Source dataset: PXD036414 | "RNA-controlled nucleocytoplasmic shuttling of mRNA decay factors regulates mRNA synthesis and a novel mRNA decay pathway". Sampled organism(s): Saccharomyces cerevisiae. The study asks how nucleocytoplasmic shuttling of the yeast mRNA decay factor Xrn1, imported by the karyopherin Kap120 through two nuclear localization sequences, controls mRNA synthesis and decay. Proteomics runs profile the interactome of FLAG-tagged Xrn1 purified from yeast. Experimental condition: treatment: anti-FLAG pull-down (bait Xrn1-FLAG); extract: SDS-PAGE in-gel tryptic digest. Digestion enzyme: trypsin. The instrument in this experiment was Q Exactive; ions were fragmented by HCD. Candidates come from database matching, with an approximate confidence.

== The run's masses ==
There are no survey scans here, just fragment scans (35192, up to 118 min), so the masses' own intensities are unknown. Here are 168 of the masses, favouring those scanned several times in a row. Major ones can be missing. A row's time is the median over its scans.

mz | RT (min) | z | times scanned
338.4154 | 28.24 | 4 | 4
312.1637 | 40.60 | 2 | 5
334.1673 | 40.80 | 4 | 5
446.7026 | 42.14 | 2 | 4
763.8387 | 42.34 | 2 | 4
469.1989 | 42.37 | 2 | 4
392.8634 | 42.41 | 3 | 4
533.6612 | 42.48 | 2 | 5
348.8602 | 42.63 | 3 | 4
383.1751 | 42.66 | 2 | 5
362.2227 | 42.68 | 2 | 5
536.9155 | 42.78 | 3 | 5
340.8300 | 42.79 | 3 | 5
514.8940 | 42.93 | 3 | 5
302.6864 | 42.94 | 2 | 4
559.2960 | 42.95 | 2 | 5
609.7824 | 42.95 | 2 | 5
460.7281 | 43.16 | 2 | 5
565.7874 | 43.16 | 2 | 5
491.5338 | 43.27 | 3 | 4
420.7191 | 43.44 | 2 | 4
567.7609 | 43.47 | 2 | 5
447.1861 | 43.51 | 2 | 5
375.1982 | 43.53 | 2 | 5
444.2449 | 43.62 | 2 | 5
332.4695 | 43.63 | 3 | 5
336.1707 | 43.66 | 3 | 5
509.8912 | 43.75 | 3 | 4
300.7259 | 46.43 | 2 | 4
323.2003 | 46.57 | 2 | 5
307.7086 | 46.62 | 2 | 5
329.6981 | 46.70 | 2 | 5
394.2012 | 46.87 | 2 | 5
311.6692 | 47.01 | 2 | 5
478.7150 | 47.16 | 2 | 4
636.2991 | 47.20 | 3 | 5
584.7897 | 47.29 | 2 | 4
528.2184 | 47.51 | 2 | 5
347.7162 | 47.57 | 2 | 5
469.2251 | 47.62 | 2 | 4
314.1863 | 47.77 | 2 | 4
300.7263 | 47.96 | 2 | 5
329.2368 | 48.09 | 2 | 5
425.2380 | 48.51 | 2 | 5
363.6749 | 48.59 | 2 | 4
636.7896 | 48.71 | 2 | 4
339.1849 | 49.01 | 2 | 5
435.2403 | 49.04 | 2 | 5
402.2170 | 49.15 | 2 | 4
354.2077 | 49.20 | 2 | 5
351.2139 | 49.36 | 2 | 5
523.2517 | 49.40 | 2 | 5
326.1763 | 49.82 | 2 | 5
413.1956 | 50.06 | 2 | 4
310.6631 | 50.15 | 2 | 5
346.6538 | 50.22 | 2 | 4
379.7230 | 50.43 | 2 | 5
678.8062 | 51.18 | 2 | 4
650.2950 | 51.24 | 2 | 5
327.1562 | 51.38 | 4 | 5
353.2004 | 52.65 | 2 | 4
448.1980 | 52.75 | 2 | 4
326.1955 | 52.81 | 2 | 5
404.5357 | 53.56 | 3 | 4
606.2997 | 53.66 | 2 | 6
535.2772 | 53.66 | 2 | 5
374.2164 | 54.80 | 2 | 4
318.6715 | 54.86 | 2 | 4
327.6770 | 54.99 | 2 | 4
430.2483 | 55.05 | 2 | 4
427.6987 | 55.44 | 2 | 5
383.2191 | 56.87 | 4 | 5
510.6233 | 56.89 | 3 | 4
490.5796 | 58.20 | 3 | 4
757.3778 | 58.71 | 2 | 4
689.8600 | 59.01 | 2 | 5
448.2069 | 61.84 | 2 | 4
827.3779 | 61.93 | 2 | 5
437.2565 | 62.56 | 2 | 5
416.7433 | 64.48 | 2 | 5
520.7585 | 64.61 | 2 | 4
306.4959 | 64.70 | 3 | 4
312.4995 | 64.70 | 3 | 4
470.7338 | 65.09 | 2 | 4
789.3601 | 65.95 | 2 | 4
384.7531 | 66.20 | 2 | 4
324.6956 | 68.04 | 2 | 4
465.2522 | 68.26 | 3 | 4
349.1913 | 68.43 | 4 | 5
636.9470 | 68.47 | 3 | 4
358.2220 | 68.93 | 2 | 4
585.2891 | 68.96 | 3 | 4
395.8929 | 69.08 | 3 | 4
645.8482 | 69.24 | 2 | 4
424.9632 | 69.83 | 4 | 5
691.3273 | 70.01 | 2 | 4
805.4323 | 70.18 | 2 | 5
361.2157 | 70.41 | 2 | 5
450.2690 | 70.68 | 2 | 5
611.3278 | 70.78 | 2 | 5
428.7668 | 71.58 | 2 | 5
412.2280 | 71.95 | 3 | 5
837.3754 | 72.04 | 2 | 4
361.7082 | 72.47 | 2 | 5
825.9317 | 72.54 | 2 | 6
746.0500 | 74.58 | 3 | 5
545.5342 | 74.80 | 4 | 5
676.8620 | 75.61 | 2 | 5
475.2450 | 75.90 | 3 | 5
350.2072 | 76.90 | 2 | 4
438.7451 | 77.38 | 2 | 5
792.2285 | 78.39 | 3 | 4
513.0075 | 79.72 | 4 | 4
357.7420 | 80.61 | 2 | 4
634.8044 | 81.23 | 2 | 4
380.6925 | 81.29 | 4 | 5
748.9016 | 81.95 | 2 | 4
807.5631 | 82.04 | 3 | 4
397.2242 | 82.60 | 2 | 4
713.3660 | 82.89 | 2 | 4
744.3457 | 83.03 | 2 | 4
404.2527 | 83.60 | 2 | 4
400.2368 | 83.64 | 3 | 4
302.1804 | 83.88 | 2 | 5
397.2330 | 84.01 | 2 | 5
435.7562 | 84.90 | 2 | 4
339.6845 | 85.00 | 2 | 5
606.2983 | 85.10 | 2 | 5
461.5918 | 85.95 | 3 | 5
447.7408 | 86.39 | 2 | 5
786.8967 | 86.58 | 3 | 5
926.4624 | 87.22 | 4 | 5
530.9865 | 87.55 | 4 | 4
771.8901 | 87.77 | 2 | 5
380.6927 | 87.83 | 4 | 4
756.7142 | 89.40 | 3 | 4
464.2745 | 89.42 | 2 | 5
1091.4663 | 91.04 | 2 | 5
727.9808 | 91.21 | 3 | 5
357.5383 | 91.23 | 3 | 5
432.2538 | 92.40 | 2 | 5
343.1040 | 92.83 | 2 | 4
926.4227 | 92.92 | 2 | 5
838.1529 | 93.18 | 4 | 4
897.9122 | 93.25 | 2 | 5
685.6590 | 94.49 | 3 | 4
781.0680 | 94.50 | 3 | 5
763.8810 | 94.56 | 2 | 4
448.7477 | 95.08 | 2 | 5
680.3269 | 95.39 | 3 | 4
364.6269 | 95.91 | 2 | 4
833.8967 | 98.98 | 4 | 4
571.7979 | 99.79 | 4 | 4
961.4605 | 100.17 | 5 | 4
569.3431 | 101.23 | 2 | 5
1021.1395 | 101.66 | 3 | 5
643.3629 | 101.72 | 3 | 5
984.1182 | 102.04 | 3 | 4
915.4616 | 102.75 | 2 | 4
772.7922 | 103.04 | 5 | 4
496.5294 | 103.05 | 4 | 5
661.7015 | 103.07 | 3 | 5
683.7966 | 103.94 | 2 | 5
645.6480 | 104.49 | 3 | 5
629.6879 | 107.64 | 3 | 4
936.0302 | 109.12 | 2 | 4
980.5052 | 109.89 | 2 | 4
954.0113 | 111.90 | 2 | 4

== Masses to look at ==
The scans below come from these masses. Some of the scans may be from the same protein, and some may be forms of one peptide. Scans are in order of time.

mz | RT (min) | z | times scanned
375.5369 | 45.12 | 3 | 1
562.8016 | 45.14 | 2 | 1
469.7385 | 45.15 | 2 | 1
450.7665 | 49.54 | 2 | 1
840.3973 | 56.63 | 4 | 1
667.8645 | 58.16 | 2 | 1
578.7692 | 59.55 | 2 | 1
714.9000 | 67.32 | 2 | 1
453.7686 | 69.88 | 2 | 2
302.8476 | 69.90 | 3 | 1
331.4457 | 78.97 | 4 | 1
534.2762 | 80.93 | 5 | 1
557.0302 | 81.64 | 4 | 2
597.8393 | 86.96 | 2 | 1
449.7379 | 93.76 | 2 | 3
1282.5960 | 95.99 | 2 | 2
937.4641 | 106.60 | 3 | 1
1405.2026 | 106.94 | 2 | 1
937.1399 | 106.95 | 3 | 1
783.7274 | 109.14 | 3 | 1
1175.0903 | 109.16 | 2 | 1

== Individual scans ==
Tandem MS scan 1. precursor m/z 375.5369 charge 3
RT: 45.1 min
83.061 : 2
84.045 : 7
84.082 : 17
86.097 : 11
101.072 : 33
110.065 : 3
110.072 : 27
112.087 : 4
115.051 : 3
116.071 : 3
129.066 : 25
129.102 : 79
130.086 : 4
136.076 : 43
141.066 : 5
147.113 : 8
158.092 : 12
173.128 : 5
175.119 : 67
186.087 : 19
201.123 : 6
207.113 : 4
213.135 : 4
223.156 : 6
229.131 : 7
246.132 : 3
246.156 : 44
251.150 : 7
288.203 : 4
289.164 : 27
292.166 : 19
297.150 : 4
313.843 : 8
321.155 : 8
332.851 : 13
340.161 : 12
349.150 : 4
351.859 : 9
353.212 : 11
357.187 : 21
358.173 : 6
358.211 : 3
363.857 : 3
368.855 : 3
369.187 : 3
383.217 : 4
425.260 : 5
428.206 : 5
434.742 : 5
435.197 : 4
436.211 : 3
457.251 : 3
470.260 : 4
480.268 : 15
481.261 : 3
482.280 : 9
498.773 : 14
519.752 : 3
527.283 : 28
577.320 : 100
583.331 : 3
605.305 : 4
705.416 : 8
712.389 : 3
Shortlist:
  AGGAYKPPHAR: 0.99
Protein: Eukaryotic translation initiation factor 2A (YGR054W, P53235)
Peak assignments:
y5: 577.32
y1: 175.12
y2: 246.16
immonium Y: 136.08
a2: 101.07
y10²⁺: 527.28
y5²⁺: 289.16
immonium H: 110.07
b2: 129.07
b3: 186.09
internal YK: 292.17
immonium K-NH3: 84.08
y4: 480.27
y9²⁺: 498.77
y9³⁺: 332.85
a3: 158.09
y6²⁺: 353.21
y10³⁺: 351.86
y8³⁺: 313.84
y6: 705.42
y2-NH3: 229.13
y7²⁺: 434.74
y8²⁺: 470.26
immonium R-NH3: 112.09
internal GGAY: 349.15
y3: 383.22
internal GG: 115.05

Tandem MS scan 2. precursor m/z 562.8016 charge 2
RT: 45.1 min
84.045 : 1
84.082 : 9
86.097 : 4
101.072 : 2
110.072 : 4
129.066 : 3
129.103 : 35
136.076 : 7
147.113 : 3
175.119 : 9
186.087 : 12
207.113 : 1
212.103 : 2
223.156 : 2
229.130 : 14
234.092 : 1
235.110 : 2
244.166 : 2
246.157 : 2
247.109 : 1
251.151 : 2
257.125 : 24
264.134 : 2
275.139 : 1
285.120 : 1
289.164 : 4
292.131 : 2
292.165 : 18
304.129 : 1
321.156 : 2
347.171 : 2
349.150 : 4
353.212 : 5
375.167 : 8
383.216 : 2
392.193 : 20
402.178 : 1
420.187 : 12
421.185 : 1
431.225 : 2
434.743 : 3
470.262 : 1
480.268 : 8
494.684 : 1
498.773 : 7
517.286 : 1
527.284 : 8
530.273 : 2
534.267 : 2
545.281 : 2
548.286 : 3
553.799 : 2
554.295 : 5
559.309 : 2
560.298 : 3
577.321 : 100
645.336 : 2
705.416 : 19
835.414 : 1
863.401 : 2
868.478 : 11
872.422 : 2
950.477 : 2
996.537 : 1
The same neutral mass as scan 1, at another charge and at about the same time. The peaks in common include that scan's y5, y5²⁺, y6, y6²⁺, y7²⁺, y8²⁺, y9²⁺ and y10²⁺.
Shortlist:
  AGGAYKPPHAR: 0.99
Protein: Eukaryotic translation initiation factor 2A (YGR054W, P53235)
Peak assignments:
y5: 577.32
b4: 257.13
a5: 392.19
y6: 705.42
internal YK: 292.17
y2-NH3: 229.13
b3: 186.09
b5: 420.19
y7: 868.48
immonium K-NH3: 84.08
y1: 175.12
y10²⁺: 527.28
y4: 480.27
immonium Y: 136.08
y9²⁺: 498.77
y6²⁺: 353.21
prec-NH3²⁺: 554.30
internal GGAY: 349.15
immonium H: 110.07
y5²⁺: 289.16
y5-NH3: 560.30
b2: 129.07
b6: 548.29
y7²⁺: 434.74
prec-H2O²⁺: 553.80
a2: 101.07
b9-H2O²⁺: 431.23
y2: 246.16
internal GAY: 292.13
internal AY: 235.11
b10: 950.48
y3: 383.22
b6-H2O: 530.27
b7: 645.34
y8²⁺: 470.26
internal AY-CO: 207.11
b5-H2O: 402.18
y9: 996.54

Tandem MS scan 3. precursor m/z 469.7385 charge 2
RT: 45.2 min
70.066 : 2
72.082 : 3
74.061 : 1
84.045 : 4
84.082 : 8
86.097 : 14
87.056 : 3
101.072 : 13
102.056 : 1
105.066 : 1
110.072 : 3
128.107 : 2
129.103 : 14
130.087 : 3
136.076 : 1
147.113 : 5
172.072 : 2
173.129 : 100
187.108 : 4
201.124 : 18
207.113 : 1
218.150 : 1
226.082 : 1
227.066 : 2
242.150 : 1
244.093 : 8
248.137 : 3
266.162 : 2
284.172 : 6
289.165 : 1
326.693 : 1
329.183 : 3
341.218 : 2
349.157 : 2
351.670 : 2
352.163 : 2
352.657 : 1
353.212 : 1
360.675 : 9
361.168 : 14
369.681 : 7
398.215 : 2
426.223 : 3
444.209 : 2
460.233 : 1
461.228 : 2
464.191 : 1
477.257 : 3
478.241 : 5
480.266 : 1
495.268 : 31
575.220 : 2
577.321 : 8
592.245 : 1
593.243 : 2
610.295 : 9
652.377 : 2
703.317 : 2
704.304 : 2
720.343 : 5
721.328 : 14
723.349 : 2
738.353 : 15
Shortlist:
  SIQDPNHK: 0.99
Protein: Eukaryotic translation initiation factor 2A (YGR054W, P53235)
Peak assignments:
a2: 173.13
y4: 495.27
b2: 201.12
y6: 738.35
y6-NH3²⁺: 361.17
y1-H2O: 129.10
y6-NH3: 721.33
immonium L/I: 86.10
immonium Q: 101.07
y5: 610.30
y6-H2O²⁺: 360.68
internal QD: 244.09
immonium K-NH3: 84.08
y6²⁺: 369.68
y2: 284.17
y6-H2O: 720.34
y1: 147.11
y4-NH3: 478.24
immonium Q-NH3: 84.05
y4²⁺: 248.14
immonium H: 110.07
y4-H2O: 477.26
y7²⁺: 426.22
y1-NH3: 130.09
immonium N: 87.06
b3: 329.18
y2-H2O: 266.16
prec-NH3²⁺: 461.23
b4: 444.21
immonium P: 70.07
y3: 398.22
internal IQ: 242.15
internal DPNH: 464.19

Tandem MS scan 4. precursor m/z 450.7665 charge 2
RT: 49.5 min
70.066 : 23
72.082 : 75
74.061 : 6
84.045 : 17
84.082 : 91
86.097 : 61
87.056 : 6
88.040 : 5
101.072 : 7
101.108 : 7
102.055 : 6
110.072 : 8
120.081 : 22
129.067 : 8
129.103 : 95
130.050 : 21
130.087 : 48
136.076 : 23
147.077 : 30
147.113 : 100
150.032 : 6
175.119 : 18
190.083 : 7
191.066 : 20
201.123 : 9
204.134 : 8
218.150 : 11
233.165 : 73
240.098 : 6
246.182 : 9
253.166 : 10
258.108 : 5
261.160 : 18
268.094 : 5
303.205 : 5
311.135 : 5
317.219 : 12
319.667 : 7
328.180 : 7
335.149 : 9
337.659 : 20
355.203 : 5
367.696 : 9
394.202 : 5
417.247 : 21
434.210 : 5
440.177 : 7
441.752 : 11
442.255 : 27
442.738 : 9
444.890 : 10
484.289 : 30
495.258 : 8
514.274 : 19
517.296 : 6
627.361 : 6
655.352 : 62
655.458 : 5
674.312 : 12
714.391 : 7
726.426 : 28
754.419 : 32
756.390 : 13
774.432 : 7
Shortlist:
  LRVDNGVK: 0.95
Protein: Eukaryotic translation initiation factor 2A (YGR054W, P53235)
Peak assignments:
y1: 147.11
y1-H2O: 129.10
immonium K-NH3: 84.08
immonium V: 72.08
b6: 655.35
immonium L/I: 86.10
y1-NH3: 130.09
b7: 754.42
b4: 484.29
a7: 726.43
prec-NH3²⁺: 442.26
y4: 417.25
b2-NH3: 253.17
y2: 246.18
b6-NH3²⁺: 319.67
b6²⁺: 328.18
immonium K: 101.11
immonium N: 87.06
a6: 627.36
immonium D: 88.04
y3: 303.21

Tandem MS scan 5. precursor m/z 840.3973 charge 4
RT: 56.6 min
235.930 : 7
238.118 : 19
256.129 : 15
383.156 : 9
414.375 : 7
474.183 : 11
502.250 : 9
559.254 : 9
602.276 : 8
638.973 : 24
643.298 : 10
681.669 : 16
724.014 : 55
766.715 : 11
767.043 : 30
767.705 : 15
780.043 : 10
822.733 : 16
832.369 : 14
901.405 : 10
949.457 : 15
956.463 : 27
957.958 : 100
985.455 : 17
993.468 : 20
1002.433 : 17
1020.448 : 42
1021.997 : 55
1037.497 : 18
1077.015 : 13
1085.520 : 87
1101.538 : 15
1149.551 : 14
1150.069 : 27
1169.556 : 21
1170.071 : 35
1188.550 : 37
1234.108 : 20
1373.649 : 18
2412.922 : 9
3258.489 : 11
Shortlist:
  KSSETSPDSTPAPSAPASTNAPTNNKETSPEEK at M+1: 0.90
Protein: Eukaryotic translation initiation factor 2A (YGR054W, P53235)
Peak assignments:
y18²⁺: 957.96
y21²⁺: 1085.52
y21³⁺: 724.01
b10: 1020.45
b12: 1188.55
y18³⁺: 638.97
y23²⁺: 1169.56
y19²⁺: 993.47
internal APS-H2O: 238.12
y12: 1373.65
b10-H2O: 1002.43
internal APS: 256.13
b8: 832.37
y21-NH3²⁺: 1077.02
y23³⁺: 780.04
b13²⁺: 643.30
y4: 502.25
b11²⁺: 559.25
b6-H2O: 602.28

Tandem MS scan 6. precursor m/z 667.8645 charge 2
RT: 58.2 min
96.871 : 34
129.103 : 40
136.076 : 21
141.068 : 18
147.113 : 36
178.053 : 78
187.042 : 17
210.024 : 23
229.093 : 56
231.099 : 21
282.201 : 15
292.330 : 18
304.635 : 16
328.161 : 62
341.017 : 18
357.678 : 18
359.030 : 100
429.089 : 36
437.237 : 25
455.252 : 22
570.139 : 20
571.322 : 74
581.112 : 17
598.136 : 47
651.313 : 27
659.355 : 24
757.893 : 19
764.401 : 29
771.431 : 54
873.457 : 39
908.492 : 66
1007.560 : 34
Shortlist:
  (cam)-GNVVHSLPQQAK: 0.65
Protein: Eukaryotic translation initiation factor 2A (YGR054W, P53235), if the peptide is right
Peak assignments:
y5: 571.32
y8: 908.49
b3: 328.16
b2: 229.09
y7: 771.43
y1-H2O: 129.10
y1: 147.11
y9: 1007.56
b7: 764.40
b6: 651.31
prec-NH3²⁺: 659.36

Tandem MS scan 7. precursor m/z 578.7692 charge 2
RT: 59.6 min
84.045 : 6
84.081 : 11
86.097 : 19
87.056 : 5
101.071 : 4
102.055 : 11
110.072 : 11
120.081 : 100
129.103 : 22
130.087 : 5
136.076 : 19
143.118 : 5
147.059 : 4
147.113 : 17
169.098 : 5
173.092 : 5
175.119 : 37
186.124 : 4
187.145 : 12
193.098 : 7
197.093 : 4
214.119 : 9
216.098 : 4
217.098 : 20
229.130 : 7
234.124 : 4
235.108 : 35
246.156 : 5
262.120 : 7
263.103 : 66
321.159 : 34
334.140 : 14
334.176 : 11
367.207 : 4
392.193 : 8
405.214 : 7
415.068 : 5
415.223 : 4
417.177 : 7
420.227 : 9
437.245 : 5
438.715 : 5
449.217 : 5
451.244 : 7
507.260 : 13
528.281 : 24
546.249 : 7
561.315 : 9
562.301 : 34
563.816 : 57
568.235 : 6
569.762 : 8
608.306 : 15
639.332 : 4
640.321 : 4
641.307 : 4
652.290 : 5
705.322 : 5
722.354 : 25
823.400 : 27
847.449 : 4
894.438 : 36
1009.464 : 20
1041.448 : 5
Shortlist:
  FDATNTSVC(pam)K: 0.90
Protein: Eukaryotic translation initiation factor 2A (YGR054W, P53235)
Peak assignments:
immonium F: 120.08
b2: 263.10
y8: 894.44
a2: 235.11
y2: 321.16
y7: 823.40
y6: 722.35
y1-H2O: 129.10
y9: 1009.46
y1: 147.11
y5: 608.31
b3: 334.14
y4: 507.26
immonium K-NH3: 84.08
y3: 420.23
prec-H2O²⁺: 569.76
b4-H2O: 417.18
y1-NH3: 130.09
internal AT: 173.09
immonium N: 87.06
y8-H2O²⁺: 438.72
y6-NH3: 705.32
internal TN: 216.10

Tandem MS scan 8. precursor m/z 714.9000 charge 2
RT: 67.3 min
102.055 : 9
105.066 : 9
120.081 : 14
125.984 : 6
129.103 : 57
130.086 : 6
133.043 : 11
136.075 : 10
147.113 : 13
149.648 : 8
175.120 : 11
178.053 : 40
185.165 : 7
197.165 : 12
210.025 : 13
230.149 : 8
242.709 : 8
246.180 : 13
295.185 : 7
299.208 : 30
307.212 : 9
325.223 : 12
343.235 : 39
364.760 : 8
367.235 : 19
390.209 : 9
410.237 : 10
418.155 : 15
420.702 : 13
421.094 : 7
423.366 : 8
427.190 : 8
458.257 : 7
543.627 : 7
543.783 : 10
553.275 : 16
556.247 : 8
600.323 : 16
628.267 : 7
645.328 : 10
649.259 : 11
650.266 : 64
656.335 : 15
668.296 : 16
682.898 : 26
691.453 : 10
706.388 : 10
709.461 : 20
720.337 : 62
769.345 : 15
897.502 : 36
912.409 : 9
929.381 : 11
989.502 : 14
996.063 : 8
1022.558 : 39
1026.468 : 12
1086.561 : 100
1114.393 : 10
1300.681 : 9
Shortlist:
  KTIPGLVPGM(ox)SANK: 0.90
Protein: Eukaryotic translation initiation factor 2A (YGR054W, P53235)
Peak assignments:
y11: 1086.56
y7: 720.34
y1-H2O: 129.10
y11-CH4SO: 1022.56
b3: 343.24
prec-CH4SO²⁺: 682.90
b7: 709.46
internal PGLV: 367.24
y12²⁺: 600.32
y7-CH4SO: 656.34
y10: 989.50
y1: 147.11
b3-H2O: 325.22
b7-H2O: 691.45
prec-NH3²⁺: 706.39
y11²⁺: 543.78
y13: 1300.68
b2: 230.15
y1-NH3: 130.09

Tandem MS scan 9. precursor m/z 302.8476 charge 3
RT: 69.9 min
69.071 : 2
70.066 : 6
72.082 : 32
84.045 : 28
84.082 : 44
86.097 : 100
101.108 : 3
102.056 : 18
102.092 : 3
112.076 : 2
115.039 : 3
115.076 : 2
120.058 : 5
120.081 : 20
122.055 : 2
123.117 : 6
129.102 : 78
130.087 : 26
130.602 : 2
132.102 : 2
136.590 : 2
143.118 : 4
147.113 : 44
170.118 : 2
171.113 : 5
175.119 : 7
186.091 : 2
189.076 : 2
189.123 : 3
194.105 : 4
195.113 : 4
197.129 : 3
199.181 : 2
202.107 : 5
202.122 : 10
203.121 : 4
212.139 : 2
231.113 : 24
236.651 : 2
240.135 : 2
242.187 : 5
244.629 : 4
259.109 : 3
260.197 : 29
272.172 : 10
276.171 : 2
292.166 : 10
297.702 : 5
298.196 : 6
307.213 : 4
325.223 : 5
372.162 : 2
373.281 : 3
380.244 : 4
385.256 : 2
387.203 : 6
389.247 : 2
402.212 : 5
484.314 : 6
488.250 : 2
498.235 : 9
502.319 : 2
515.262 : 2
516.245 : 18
Shortlist:
  EFKELLK: 0.99
Protein: Eukaryotic translation initiation factor 2A (YGR054W, P53235)
Peak assignments:
immonium L/I: 86.10
y1-H2O: 129.10
y1: 147.11
immonium K-NH3: 84.08
y2: 260.20
immonium E-H2O: 84.05
y1-NH3: 130.09
immonium F: 120.08
b4-H2O: 516.25
a1: 102.06
y4-H2O: 484.31
b3-H2O: 387.20
y2-H2O: 242.19
b3-H2O²⁺: 194.11
y6-H2O²⁺: 380.24
immonium K: 101.11
y3: 373.28
b2-H2O: 259.11
y4: 502.32
internal FK: 276.17
y6²⁺: 389.25
y2²⁺: 130.60

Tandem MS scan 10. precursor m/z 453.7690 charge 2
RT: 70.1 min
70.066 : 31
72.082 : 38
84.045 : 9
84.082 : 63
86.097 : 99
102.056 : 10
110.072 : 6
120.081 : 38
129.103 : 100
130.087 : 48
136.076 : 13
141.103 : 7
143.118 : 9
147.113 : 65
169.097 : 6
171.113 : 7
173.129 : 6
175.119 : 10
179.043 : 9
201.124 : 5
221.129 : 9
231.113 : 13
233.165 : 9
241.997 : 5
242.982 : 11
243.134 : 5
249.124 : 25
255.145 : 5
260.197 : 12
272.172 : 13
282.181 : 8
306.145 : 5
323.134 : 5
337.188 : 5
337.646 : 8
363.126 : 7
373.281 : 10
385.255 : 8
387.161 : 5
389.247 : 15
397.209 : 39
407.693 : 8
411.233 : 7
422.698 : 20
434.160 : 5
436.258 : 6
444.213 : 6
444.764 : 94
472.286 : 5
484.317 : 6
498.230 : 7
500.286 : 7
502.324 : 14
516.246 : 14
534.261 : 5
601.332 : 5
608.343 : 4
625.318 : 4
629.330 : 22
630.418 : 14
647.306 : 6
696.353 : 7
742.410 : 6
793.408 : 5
Same neutral mass as scan 9, at another charge and at about the same time. The peaks in common include scan 9's y1, y2, y3, y4 and y6²⁺.
Shortlist:
  EFKELLK: 0.99
Protein: Eukaryotic translation initiation factor 2A (YGR054W, P53235)
Peak assignments:
y1-H2O: 129.10
immonium L/I: 86.10
prec-H2O²⁺: 444.76
y1: 147.11
immonium K-NH3: 84.08
y1-NH3: 130.09
immonium F: 120.08
a2: 249.12
b5-H2O: 629.33
y6²⁺: 389.25
b4-H2O: 516.25
y5: 630.42
y4: 502.32
y2: 260.20
a1: 102.06
y3: 373.28
immonium E-H2O: 84.05
y4-H2O: 484.32
b6-H2O: 742.41
b4: 534.26
internal EL: 243.13

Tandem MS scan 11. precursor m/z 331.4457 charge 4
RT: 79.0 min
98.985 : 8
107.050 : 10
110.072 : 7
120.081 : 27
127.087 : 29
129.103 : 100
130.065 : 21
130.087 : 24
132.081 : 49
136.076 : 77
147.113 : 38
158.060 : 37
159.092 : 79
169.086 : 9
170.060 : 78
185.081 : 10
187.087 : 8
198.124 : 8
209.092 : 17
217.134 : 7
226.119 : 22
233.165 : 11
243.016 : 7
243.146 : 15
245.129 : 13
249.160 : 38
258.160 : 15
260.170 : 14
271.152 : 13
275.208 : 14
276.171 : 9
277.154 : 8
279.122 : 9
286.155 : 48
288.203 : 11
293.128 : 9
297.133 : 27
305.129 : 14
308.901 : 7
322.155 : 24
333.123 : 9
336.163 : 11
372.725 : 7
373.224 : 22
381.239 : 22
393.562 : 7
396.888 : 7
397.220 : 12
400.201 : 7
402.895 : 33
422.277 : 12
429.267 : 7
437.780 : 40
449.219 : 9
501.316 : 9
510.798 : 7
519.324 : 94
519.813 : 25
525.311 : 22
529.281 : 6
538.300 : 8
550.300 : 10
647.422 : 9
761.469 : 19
Shortlist:
  VWYLNKPFKK: 0.99
Protein: Eukaryotic translation initiation factor 2A (YGR054W, P53235)
Peak assignments:
y1-H2O: 129.10
y4: 519.32
immonium W: 159.09
immonium Y: 136.08
b2: 286.16
y7²⁺: 437.78
y1: 147.11
internal YL-CO: 249.16
immonium F: 120.08
y1-NH3: 130.09
y6²⁺: 381.24
internal KPF: 373.22
y6: 761.47
internal NK: 243.15
a2: 258.16
y4²⁺: 260.17
y2: 275.21
internal PF: 245.13
y3: 422.28
b3: 449.22
y4-H2O: 501.32
internal FK: 276.17
y5: 647.42
internal YL: 277.15
y6-NH3²⁺: 372.73
y7-NH3²⁺: 429.27
y8-NH3²⁺: 510.80
internal PF-CO: 217.13

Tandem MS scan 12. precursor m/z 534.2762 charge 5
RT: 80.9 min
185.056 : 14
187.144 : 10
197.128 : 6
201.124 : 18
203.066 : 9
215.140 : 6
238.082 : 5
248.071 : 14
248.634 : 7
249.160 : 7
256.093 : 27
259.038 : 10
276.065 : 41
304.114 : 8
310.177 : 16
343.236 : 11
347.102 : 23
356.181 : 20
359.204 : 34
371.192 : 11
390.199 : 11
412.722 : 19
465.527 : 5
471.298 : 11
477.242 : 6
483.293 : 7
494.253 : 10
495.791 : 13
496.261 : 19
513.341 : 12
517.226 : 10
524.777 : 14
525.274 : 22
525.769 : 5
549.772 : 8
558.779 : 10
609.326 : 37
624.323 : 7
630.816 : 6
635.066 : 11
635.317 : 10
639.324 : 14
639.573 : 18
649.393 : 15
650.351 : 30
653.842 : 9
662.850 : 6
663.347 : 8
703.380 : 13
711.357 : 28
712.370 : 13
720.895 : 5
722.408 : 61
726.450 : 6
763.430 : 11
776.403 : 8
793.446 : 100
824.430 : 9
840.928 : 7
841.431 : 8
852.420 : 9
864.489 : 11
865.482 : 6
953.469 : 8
Shortlist:
  ISNKSELQIHSSVQEYISQHPSR: 0.90
Protein: Eukaryotic translation initiation factor 2A (YGR054W, P53235)
Peak assignments:
y3: 359.20
y6: 711.36
y6²⁺: 356.18
y7²⁺: 412.72
y4: 496.26
b2: 201.12
b13²⁺: 712.37
b13-H2O²⁺: 703.38
internal ELQ: 371.19
y9²⁺: 558.78
y8²⁺: 494.25
y7: 824.43
b12-H2O²⁺: 653.84
y9-H2O²⁺: 549.77
y11-H2O²⁺: 663.35
b15²⁺ iso1: 841.43
b14²⁺: 776.40
y4²⁺: 248.63
y5: 624.32
b15²⁺: 840.93
b12²⁺: 662.85
Likely co-fragmented peptide: SDTLFLGGEK/2 at m/z 533.77, with b2 203.07, b3 304.11, y4 390.20, y6 650.35, y7 763.43

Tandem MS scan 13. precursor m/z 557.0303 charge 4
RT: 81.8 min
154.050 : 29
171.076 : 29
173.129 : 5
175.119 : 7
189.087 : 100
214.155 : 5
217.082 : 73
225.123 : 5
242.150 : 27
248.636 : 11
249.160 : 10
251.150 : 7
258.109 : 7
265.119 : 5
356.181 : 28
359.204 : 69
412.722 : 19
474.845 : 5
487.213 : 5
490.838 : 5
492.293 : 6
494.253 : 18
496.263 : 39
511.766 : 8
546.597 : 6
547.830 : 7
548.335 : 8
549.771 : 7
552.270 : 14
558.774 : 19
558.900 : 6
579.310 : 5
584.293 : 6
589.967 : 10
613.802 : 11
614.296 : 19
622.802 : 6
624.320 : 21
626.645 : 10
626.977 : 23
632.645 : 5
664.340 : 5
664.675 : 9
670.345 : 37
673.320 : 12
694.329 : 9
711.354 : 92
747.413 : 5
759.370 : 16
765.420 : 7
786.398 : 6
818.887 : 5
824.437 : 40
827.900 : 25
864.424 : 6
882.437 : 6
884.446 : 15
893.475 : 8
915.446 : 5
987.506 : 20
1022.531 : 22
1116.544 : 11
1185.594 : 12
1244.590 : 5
Relative to scan 12, this peptide measures about 442.25 Da lighter. The peaks in common include scan 12's y4²⁺, y5, y6, y6²⁺, y7, y7²⁺, y8²⁺ and y9²⁺.
Shortlist:
  SELQIHSSVQEYISQHPSR: 0.99
Protein: Eukaryotic translation initiation factor 2A (YGR054W, P53235)
Peak assignments:
a2: 189.09
y6: 711.35
b2: 217.08
y3: 359.20
y7: 824.44
y4: 496.26
y17³⁺: 670.35
y6²⁺: 356.18
internal LQ: 242.15
y14²⁺: 827.90
y5: 624.32
y8: 987.51
y10-NH3²⁺: 614.30
y7²⁺: 412.72
y9²⁺: 558.77
y8²⁺: 494.25
y13²⁺: 759.37
y15²⁺: 884.45
y14³⁺: 552.27
y9: 1116.54
y10-H2O²⁺: 613.80
y4²⁺: 248.64
y15³⁺: 589.97
y6-NH3: 694.33
y1: 175.12
y9-H2O²⁺: 549.77
internal IH: 251.15
internal QE: 258.11
internal LQIH: 492.29
y10²⁺: 622.80
b8: 882.44
b8-H2O: 864.42
internal LQ-CO: 214.16
y14-H2O²⁺: 818.89
y16³⁺: 632.65
y10: 1244.59

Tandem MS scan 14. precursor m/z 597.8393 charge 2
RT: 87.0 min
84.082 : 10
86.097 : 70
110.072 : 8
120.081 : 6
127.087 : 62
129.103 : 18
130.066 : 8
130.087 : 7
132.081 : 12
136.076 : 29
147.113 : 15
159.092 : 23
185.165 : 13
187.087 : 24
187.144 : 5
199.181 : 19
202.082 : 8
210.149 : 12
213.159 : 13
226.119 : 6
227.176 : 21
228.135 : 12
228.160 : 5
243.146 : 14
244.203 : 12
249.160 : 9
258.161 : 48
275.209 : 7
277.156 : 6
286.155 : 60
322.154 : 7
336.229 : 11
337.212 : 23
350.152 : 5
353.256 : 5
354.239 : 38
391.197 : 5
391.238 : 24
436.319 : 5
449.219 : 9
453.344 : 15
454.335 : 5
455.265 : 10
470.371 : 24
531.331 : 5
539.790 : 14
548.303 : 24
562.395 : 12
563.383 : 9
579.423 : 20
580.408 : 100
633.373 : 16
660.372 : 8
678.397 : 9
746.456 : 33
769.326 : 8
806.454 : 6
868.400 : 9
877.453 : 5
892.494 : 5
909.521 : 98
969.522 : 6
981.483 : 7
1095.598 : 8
Relative to scan 11, this peptide measures about 128.09 Da lighter. Recurring here: scan 11's b2, b3 and y1. Moved by the same mass: scan 11's y4 to 391.24 (y3 here), y6 to 633.37 (y5 here).
Shortlist:
  VWYLNKPFK: 0.99
Protein: Eukaryotic translation initiation factor 2A (YGR054W, P53235)
Peak assignments:
y7: 909.52
immonium L/I: 86.10
b2: 286.16
a2: 258.16
y6: 746.46
immonium Y: 136.08
y3: 391.24
y8²⁺: 548.30
immonium W: 159.09
y1-H2O: 129.10
y5: 633.37
y1: 147.11
y8-NH3²⁺: 539.79
internal NK: 243.15
internal LN: 228.14
immonium K-NH3: 84.08
y7²⁺: 455.27
b3: 449.22
y8: 1095.60
internal WY-CO: 322.15
y1-NH3: 130.09
immonium F: 120.08
y2-NH3: 277.16
internal YLN: 391.20
y7-NH3: 892.49
internal WY: 350.15

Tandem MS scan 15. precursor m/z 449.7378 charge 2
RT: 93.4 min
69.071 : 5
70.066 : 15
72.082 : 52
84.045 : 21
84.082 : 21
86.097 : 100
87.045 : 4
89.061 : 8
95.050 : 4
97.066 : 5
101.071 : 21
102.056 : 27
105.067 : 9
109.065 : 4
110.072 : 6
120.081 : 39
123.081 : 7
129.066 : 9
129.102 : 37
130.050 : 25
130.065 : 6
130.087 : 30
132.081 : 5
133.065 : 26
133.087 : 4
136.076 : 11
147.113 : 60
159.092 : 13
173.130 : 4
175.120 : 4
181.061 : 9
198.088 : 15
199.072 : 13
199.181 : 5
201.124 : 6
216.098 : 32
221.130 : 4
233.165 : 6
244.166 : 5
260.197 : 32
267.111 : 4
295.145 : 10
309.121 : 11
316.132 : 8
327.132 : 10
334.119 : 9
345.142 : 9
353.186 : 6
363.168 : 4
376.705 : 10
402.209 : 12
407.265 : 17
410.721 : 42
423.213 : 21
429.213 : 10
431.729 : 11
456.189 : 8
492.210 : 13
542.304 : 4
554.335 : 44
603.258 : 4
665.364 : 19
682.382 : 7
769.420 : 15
Shortlist:
  (ac)-SSQFFLK: 0.99
Protein: Eukaryotic translation initiation factor 2A (YGR054W, P53235)
Peak assignments:
immonium L/I: 86.10
y1: 147.11
y4: 554.34
immonium F: 120.08
y1-H2O: 129.10
internal SQ: 216.10
y2: 260.20
y1-NH3: 130.09
a1: 102.06
b1: 130.05
immonium K-NH3: 84.08
immonium Q: 101.07
immonium Q-NH3: 84.05
y5-NH3: 665.36
y3: 407.27
internal SQ-H2O: 198.09
y6: 769.42
b2-H2O: 199.07
b4: 492.21
y6-NH3²⁺: 376.71
internal FF: 295.15
b3-H2O: 327.13
b3: 345.14
internal SQF: 363.17

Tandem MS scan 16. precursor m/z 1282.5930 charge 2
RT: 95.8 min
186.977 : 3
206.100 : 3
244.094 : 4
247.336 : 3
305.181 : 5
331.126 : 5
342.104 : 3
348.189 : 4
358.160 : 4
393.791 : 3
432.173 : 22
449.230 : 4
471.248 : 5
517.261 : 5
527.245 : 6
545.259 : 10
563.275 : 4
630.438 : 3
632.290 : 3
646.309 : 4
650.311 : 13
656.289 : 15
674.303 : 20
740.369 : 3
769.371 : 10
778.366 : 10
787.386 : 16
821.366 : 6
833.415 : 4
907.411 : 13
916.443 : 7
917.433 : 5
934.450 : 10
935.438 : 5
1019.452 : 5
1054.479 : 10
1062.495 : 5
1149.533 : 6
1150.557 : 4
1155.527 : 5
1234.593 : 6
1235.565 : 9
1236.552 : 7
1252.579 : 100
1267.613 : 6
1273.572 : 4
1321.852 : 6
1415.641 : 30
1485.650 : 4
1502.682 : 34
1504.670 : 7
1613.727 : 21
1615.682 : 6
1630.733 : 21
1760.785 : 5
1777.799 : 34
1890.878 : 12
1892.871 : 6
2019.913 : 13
Shortlist:
  TSQDIELFQSYPTFEQSNTNSK: 0.99
Protein: Eukaryotic translation initiation factor 2A (YGR054W, P53235)
Peak assignments:
y11: 1252.58
y13: 1502.68
y15: 1777.80
y12: 1415.64
b4: 432.17
y14: 1630.73
y14-NH3: 1613.73
b6: 674.30
b7: 787.39
b6-H2O: 656.29
y17: 2019.91
y6: 650.31
y8: 907.41
y16: 1890.88
b5: 545.26
y7: 778.37
y9: 1054.48
b7-H2O: 769.37
b8: 934.45
y11-NH3: 1235.57
b8-H2O: 916.44
b10: 1149.53
y11-H2O: 1234.59
b5-H2O: 527.25
b9: 1062.50
b8-NH3: 917.43
y10: 1155.53
internal DIEL: 471.25
a5: 517.26
internal SQD: 331.13
y15-NH3: 1760.79
y3: 348.19
y13-NH3: 1485.65
prec-H2O²⁺: 1273.57
y4: 449.23
y5: 563.28
internal DIE: 358.16
internal QD: 244.09
y6-H2O: 632.29

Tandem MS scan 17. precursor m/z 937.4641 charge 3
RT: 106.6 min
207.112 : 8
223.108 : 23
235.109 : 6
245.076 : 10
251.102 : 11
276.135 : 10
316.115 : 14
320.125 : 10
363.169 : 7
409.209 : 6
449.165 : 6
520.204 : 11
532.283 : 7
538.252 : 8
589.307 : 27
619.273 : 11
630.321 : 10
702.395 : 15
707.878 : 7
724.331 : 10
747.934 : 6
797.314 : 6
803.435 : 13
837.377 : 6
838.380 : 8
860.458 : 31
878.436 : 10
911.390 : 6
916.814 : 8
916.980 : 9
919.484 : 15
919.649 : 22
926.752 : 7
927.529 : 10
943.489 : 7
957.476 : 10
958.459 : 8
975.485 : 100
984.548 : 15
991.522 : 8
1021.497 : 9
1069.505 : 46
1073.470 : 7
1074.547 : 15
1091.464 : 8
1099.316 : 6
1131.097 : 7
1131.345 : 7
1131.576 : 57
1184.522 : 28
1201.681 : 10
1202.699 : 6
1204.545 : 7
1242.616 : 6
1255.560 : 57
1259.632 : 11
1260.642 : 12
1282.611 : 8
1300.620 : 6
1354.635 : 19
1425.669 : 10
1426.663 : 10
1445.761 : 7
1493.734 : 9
Shortlist:
  SYYGENTLYLLSFQGVN(deam)GTLGGNSVR: 0.99
Protein: Eukaryotic translation initiation factor 2A (YGR054W, P53235)
Peak assignments:
y10: 975.49
y12: 1131.58
y9: 860.46
y6: 589.31
a2: 223.11
y7: 702.40
y11: 1074.55
y8: 803.44
y13 iso1: 1260.64
y13: 1259.63
b2: 251.10
y10-H2O: 957.48
y13²⁺: 630.32
internal FQ: 276.14
y15: 1493.73
internal SF-CO: 207.11
b9: 1091.46
y10-NH3: 958.46
b10: 1204.55
internal SFQ: 363.17
y5: 532.28
y13-NH3: 1242.62
b7-H2O: 797.31
internal SF: 235.11
b11-NH3: 1300.62

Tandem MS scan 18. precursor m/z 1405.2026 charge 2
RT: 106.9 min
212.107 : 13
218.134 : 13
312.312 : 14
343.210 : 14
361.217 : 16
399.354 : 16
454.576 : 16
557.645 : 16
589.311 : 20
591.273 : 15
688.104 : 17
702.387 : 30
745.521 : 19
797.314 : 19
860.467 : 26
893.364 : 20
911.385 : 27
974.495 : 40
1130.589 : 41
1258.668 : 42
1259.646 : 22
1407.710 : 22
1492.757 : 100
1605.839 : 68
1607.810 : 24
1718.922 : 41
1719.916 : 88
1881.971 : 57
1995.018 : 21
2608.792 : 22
Against scan 17, this peptide measures about 0.98 Da lighter. Shared peaks include that scan's y6, y7 and y9. Moved by the same mass: scan 17's y10 to 974.50, y12 to 1130.59, y13 to 1258.67, y15 to 1492.76.
Shortlist:
  SYYGENTLYLLSFQGVNGTLGGNSVR: 0.90
Protein: Eukaryotic translation initiation factor 2A (YGR054W, P53235)
Peak assignments:
y15: 1492.76
y16: 1605.84
y18: 1881.97
y13: 1258.67
y12: 1130.59
y17: 1718.92
y10: 974.50
y7: 702.39
b8-NH3: 911.39
y9: 860.47
y6: 589.31
b7-H2O: 797.31
y3: 361.22
y3-H2O: 343.21

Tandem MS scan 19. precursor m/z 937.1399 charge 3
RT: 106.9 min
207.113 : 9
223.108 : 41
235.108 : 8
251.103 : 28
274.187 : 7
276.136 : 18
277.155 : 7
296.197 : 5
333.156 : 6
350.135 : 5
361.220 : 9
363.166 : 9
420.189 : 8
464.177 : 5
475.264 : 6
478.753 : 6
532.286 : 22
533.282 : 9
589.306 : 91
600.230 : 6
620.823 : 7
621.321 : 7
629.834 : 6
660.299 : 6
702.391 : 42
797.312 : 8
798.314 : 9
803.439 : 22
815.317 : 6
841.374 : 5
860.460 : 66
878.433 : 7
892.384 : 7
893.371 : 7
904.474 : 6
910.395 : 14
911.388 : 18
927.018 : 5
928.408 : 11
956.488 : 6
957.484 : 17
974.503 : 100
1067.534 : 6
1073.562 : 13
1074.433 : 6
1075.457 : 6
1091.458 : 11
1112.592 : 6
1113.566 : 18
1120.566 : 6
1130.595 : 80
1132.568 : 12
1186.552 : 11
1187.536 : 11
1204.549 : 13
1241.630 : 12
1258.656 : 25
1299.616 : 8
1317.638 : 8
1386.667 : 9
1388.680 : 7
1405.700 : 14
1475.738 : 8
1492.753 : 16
Same neutral mass as scan 18, at another charge and at about the same time. Shared peaks include scan 18's y3, y6, y7, y9, y10, y12, y13 and y15.
Shortlist:
  SYYGENTLYLLSFQGVNGTLGGNSVR: 0.90
Protein: Eukaryotic translation initiation factor 2A (YGR054W, P53235)
Peak assignments:
y10: 974.50
y6: 589.31
y12: 1130.60
y9: 860.46
y7: 702.39
a2: 223.11
b2: 251.10
y13: 1258.66
y8: 803.44
y5: 532.29
y12-NH3: 1113.57
internal FQ: 276.14
b8-NH3: 911.39
y10-NH3: 957.48
y15: 1492.75
b8-H2O: 910.40
y11: 1073.56
b10: 1204.55
y13-NH3: 1241.63
b9: 1091.46
b10-NH3: 1187.54
b8: 928.41
b10-H2O: 1186.55
internal SF-CO: 207.11
b12-H2O: 1386.67
internal SFQ: 363.17
y3: 361.22
b11: 1317.64
b7-H2O: 797.31
internal SF: 235.11
internal SFQG: 420.19
b11-H2O: 1299.62
y15-NH3: 1475.74
y2: 274.19
y13-NH3²⁺: 621.32
y13-H2O²⁺: 620.82
y14-NH3: 1388.68
internal LY: 277.16
b5: 600.23
y13²⁺: 629.83
y10-H2O: 956.49
y4: 475.26
internal FQG: 333.16
y10-H2O²⁺: 478.75
b9-NH3: 1074.43
y12-H2O: 1112.59
b7: 815.32
internal YGE: 350.14
internal YGEN: 464.18

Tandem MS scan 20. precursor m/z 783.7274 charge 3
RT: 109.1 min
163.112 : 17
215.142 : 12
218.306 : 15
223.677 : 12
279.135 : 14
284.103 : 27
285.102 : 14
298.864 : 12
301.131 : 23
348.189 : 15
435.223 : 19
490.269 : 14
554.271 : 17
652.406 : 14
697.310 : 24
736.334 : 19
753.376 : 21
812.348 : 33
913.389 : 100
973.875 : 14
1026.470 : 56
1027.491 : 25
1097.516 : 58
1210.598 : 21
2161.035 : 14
Shortlist:
  WNPLGNAILC(cam)LAITDFDSSNK: 0.99
Protein: Eukaryotic translation initiation factor 2A (YGR054W, P53235)
Peak assignments:
y8: 913.39
y10: 1097.52
y9: 1026.47
y7: 812.35
b2-NH3: 284.10
y6: 697.31
b2: 301.13
b7: 753.38
y11: 1210.60
b7-NH3: 736.33
y4: 435.22
y3: 348.19
internal IT: 215.14

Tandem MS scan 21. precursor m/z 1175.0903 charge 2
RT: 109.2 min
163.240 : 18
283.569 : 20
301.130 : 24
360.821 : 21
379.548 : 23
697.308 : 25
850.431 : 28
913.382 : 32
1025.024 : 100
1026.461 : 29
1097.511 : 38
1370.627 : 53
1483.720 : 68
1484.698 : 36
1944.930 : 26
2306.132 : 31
The same neutral mass as scan 20, in a different charge state and at about the same time. The peaks in common include that scan's b2, y6, y8, y9 and y10.
Shortlist:
  WNPLGNAILC(cam)LAITDFDSSNK: 0.90
Protein: Eukaryotic translation initiation factor 2A (YGR054W, P53235)
Peak assignments:
y19²⁺: 1025.02
y13: 1483.72
y12: 1370.63
y10: 1097.51
y8: 913.38
y9: 1026.46
y6: 697.31
b2: 301.13

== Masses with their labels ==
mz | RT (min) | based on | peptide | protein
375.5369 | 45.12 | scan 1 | AGGAYKPPHAR | YGR054W
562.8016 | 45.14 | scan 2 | AGGAYKPPHAR | YGR054W
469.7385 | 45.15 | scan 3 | SIQDPNHK | YGR054W
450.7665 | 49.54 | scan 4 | LRVDNGVK | YGR054W
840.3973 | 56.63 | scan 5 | KSSETSPDSTPAPSAPASTNAPTNNKETSPEEK at M+1 | YGR054W
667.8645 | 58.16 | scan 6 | (cam)-GNVVHSLPQQAK (uncertain) | YGR054W, if the peptide is right
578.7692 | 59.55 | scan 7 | FDATNTSVC(pam)K | YGR054W
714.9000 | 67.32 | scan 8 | KTIPGLVPGM(ox)SANK | YGR054W
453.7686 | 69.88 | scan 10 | EFKELLK | YGR054W
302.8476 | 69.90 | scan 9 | EFKELLK | YGR054W
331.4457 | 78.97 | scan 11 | VWYLNKPFKK | YGR054W
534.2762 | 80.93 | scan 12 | ISNKSELQIHSSVQEYISQHPSR | YGR054W
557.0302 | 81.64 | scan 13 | SELQIHSSVQEYISQHPSR | YGR054W
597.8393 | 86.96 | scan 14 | VWYLNKPFK | YGR054W
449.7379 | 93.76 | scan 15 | (ac)-SSQFFLK | YGR054W
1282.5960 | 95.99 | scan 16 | TSQDIELFQSYPTFEQSNTNSK | YGR054W
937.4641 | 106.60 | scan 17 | SYYGENTLYLLSFQGVN(deam)GTLGGNSVR | YGR054W
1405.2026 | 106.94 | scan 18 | SYYGENTLYLLSFQGVNGTLGGNSVR | YGR054W
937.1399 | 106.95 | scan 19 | SYYGENTLYLLSFQGVNGTLGGNSVR | YGR054W
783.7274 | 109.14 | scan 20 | WNPLGNAILC(cam)LAITDFDSSNK | YGR054W
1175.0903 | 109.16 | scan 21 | WNPLGNAILC(cam)LAITDFDSSNK | YGR054W

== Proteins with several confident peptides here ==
- Scans 1, 2, 3, 4, 5, 7, 8, 9, 10, 11, 12, 13, 14, 15, 16, 17, 18, 19, 20 and 21: 15 peptides of Eukaryotic translation initiation factor 2A (YGR054W, P53235). These scans cover residues 2-30, 93-100, 104-113, 240-286, 374-383, 400-407, 420-426, 469-491, 504-514, 532-545 and 559-591 of its 642 residues. Scan 6 may belong here too.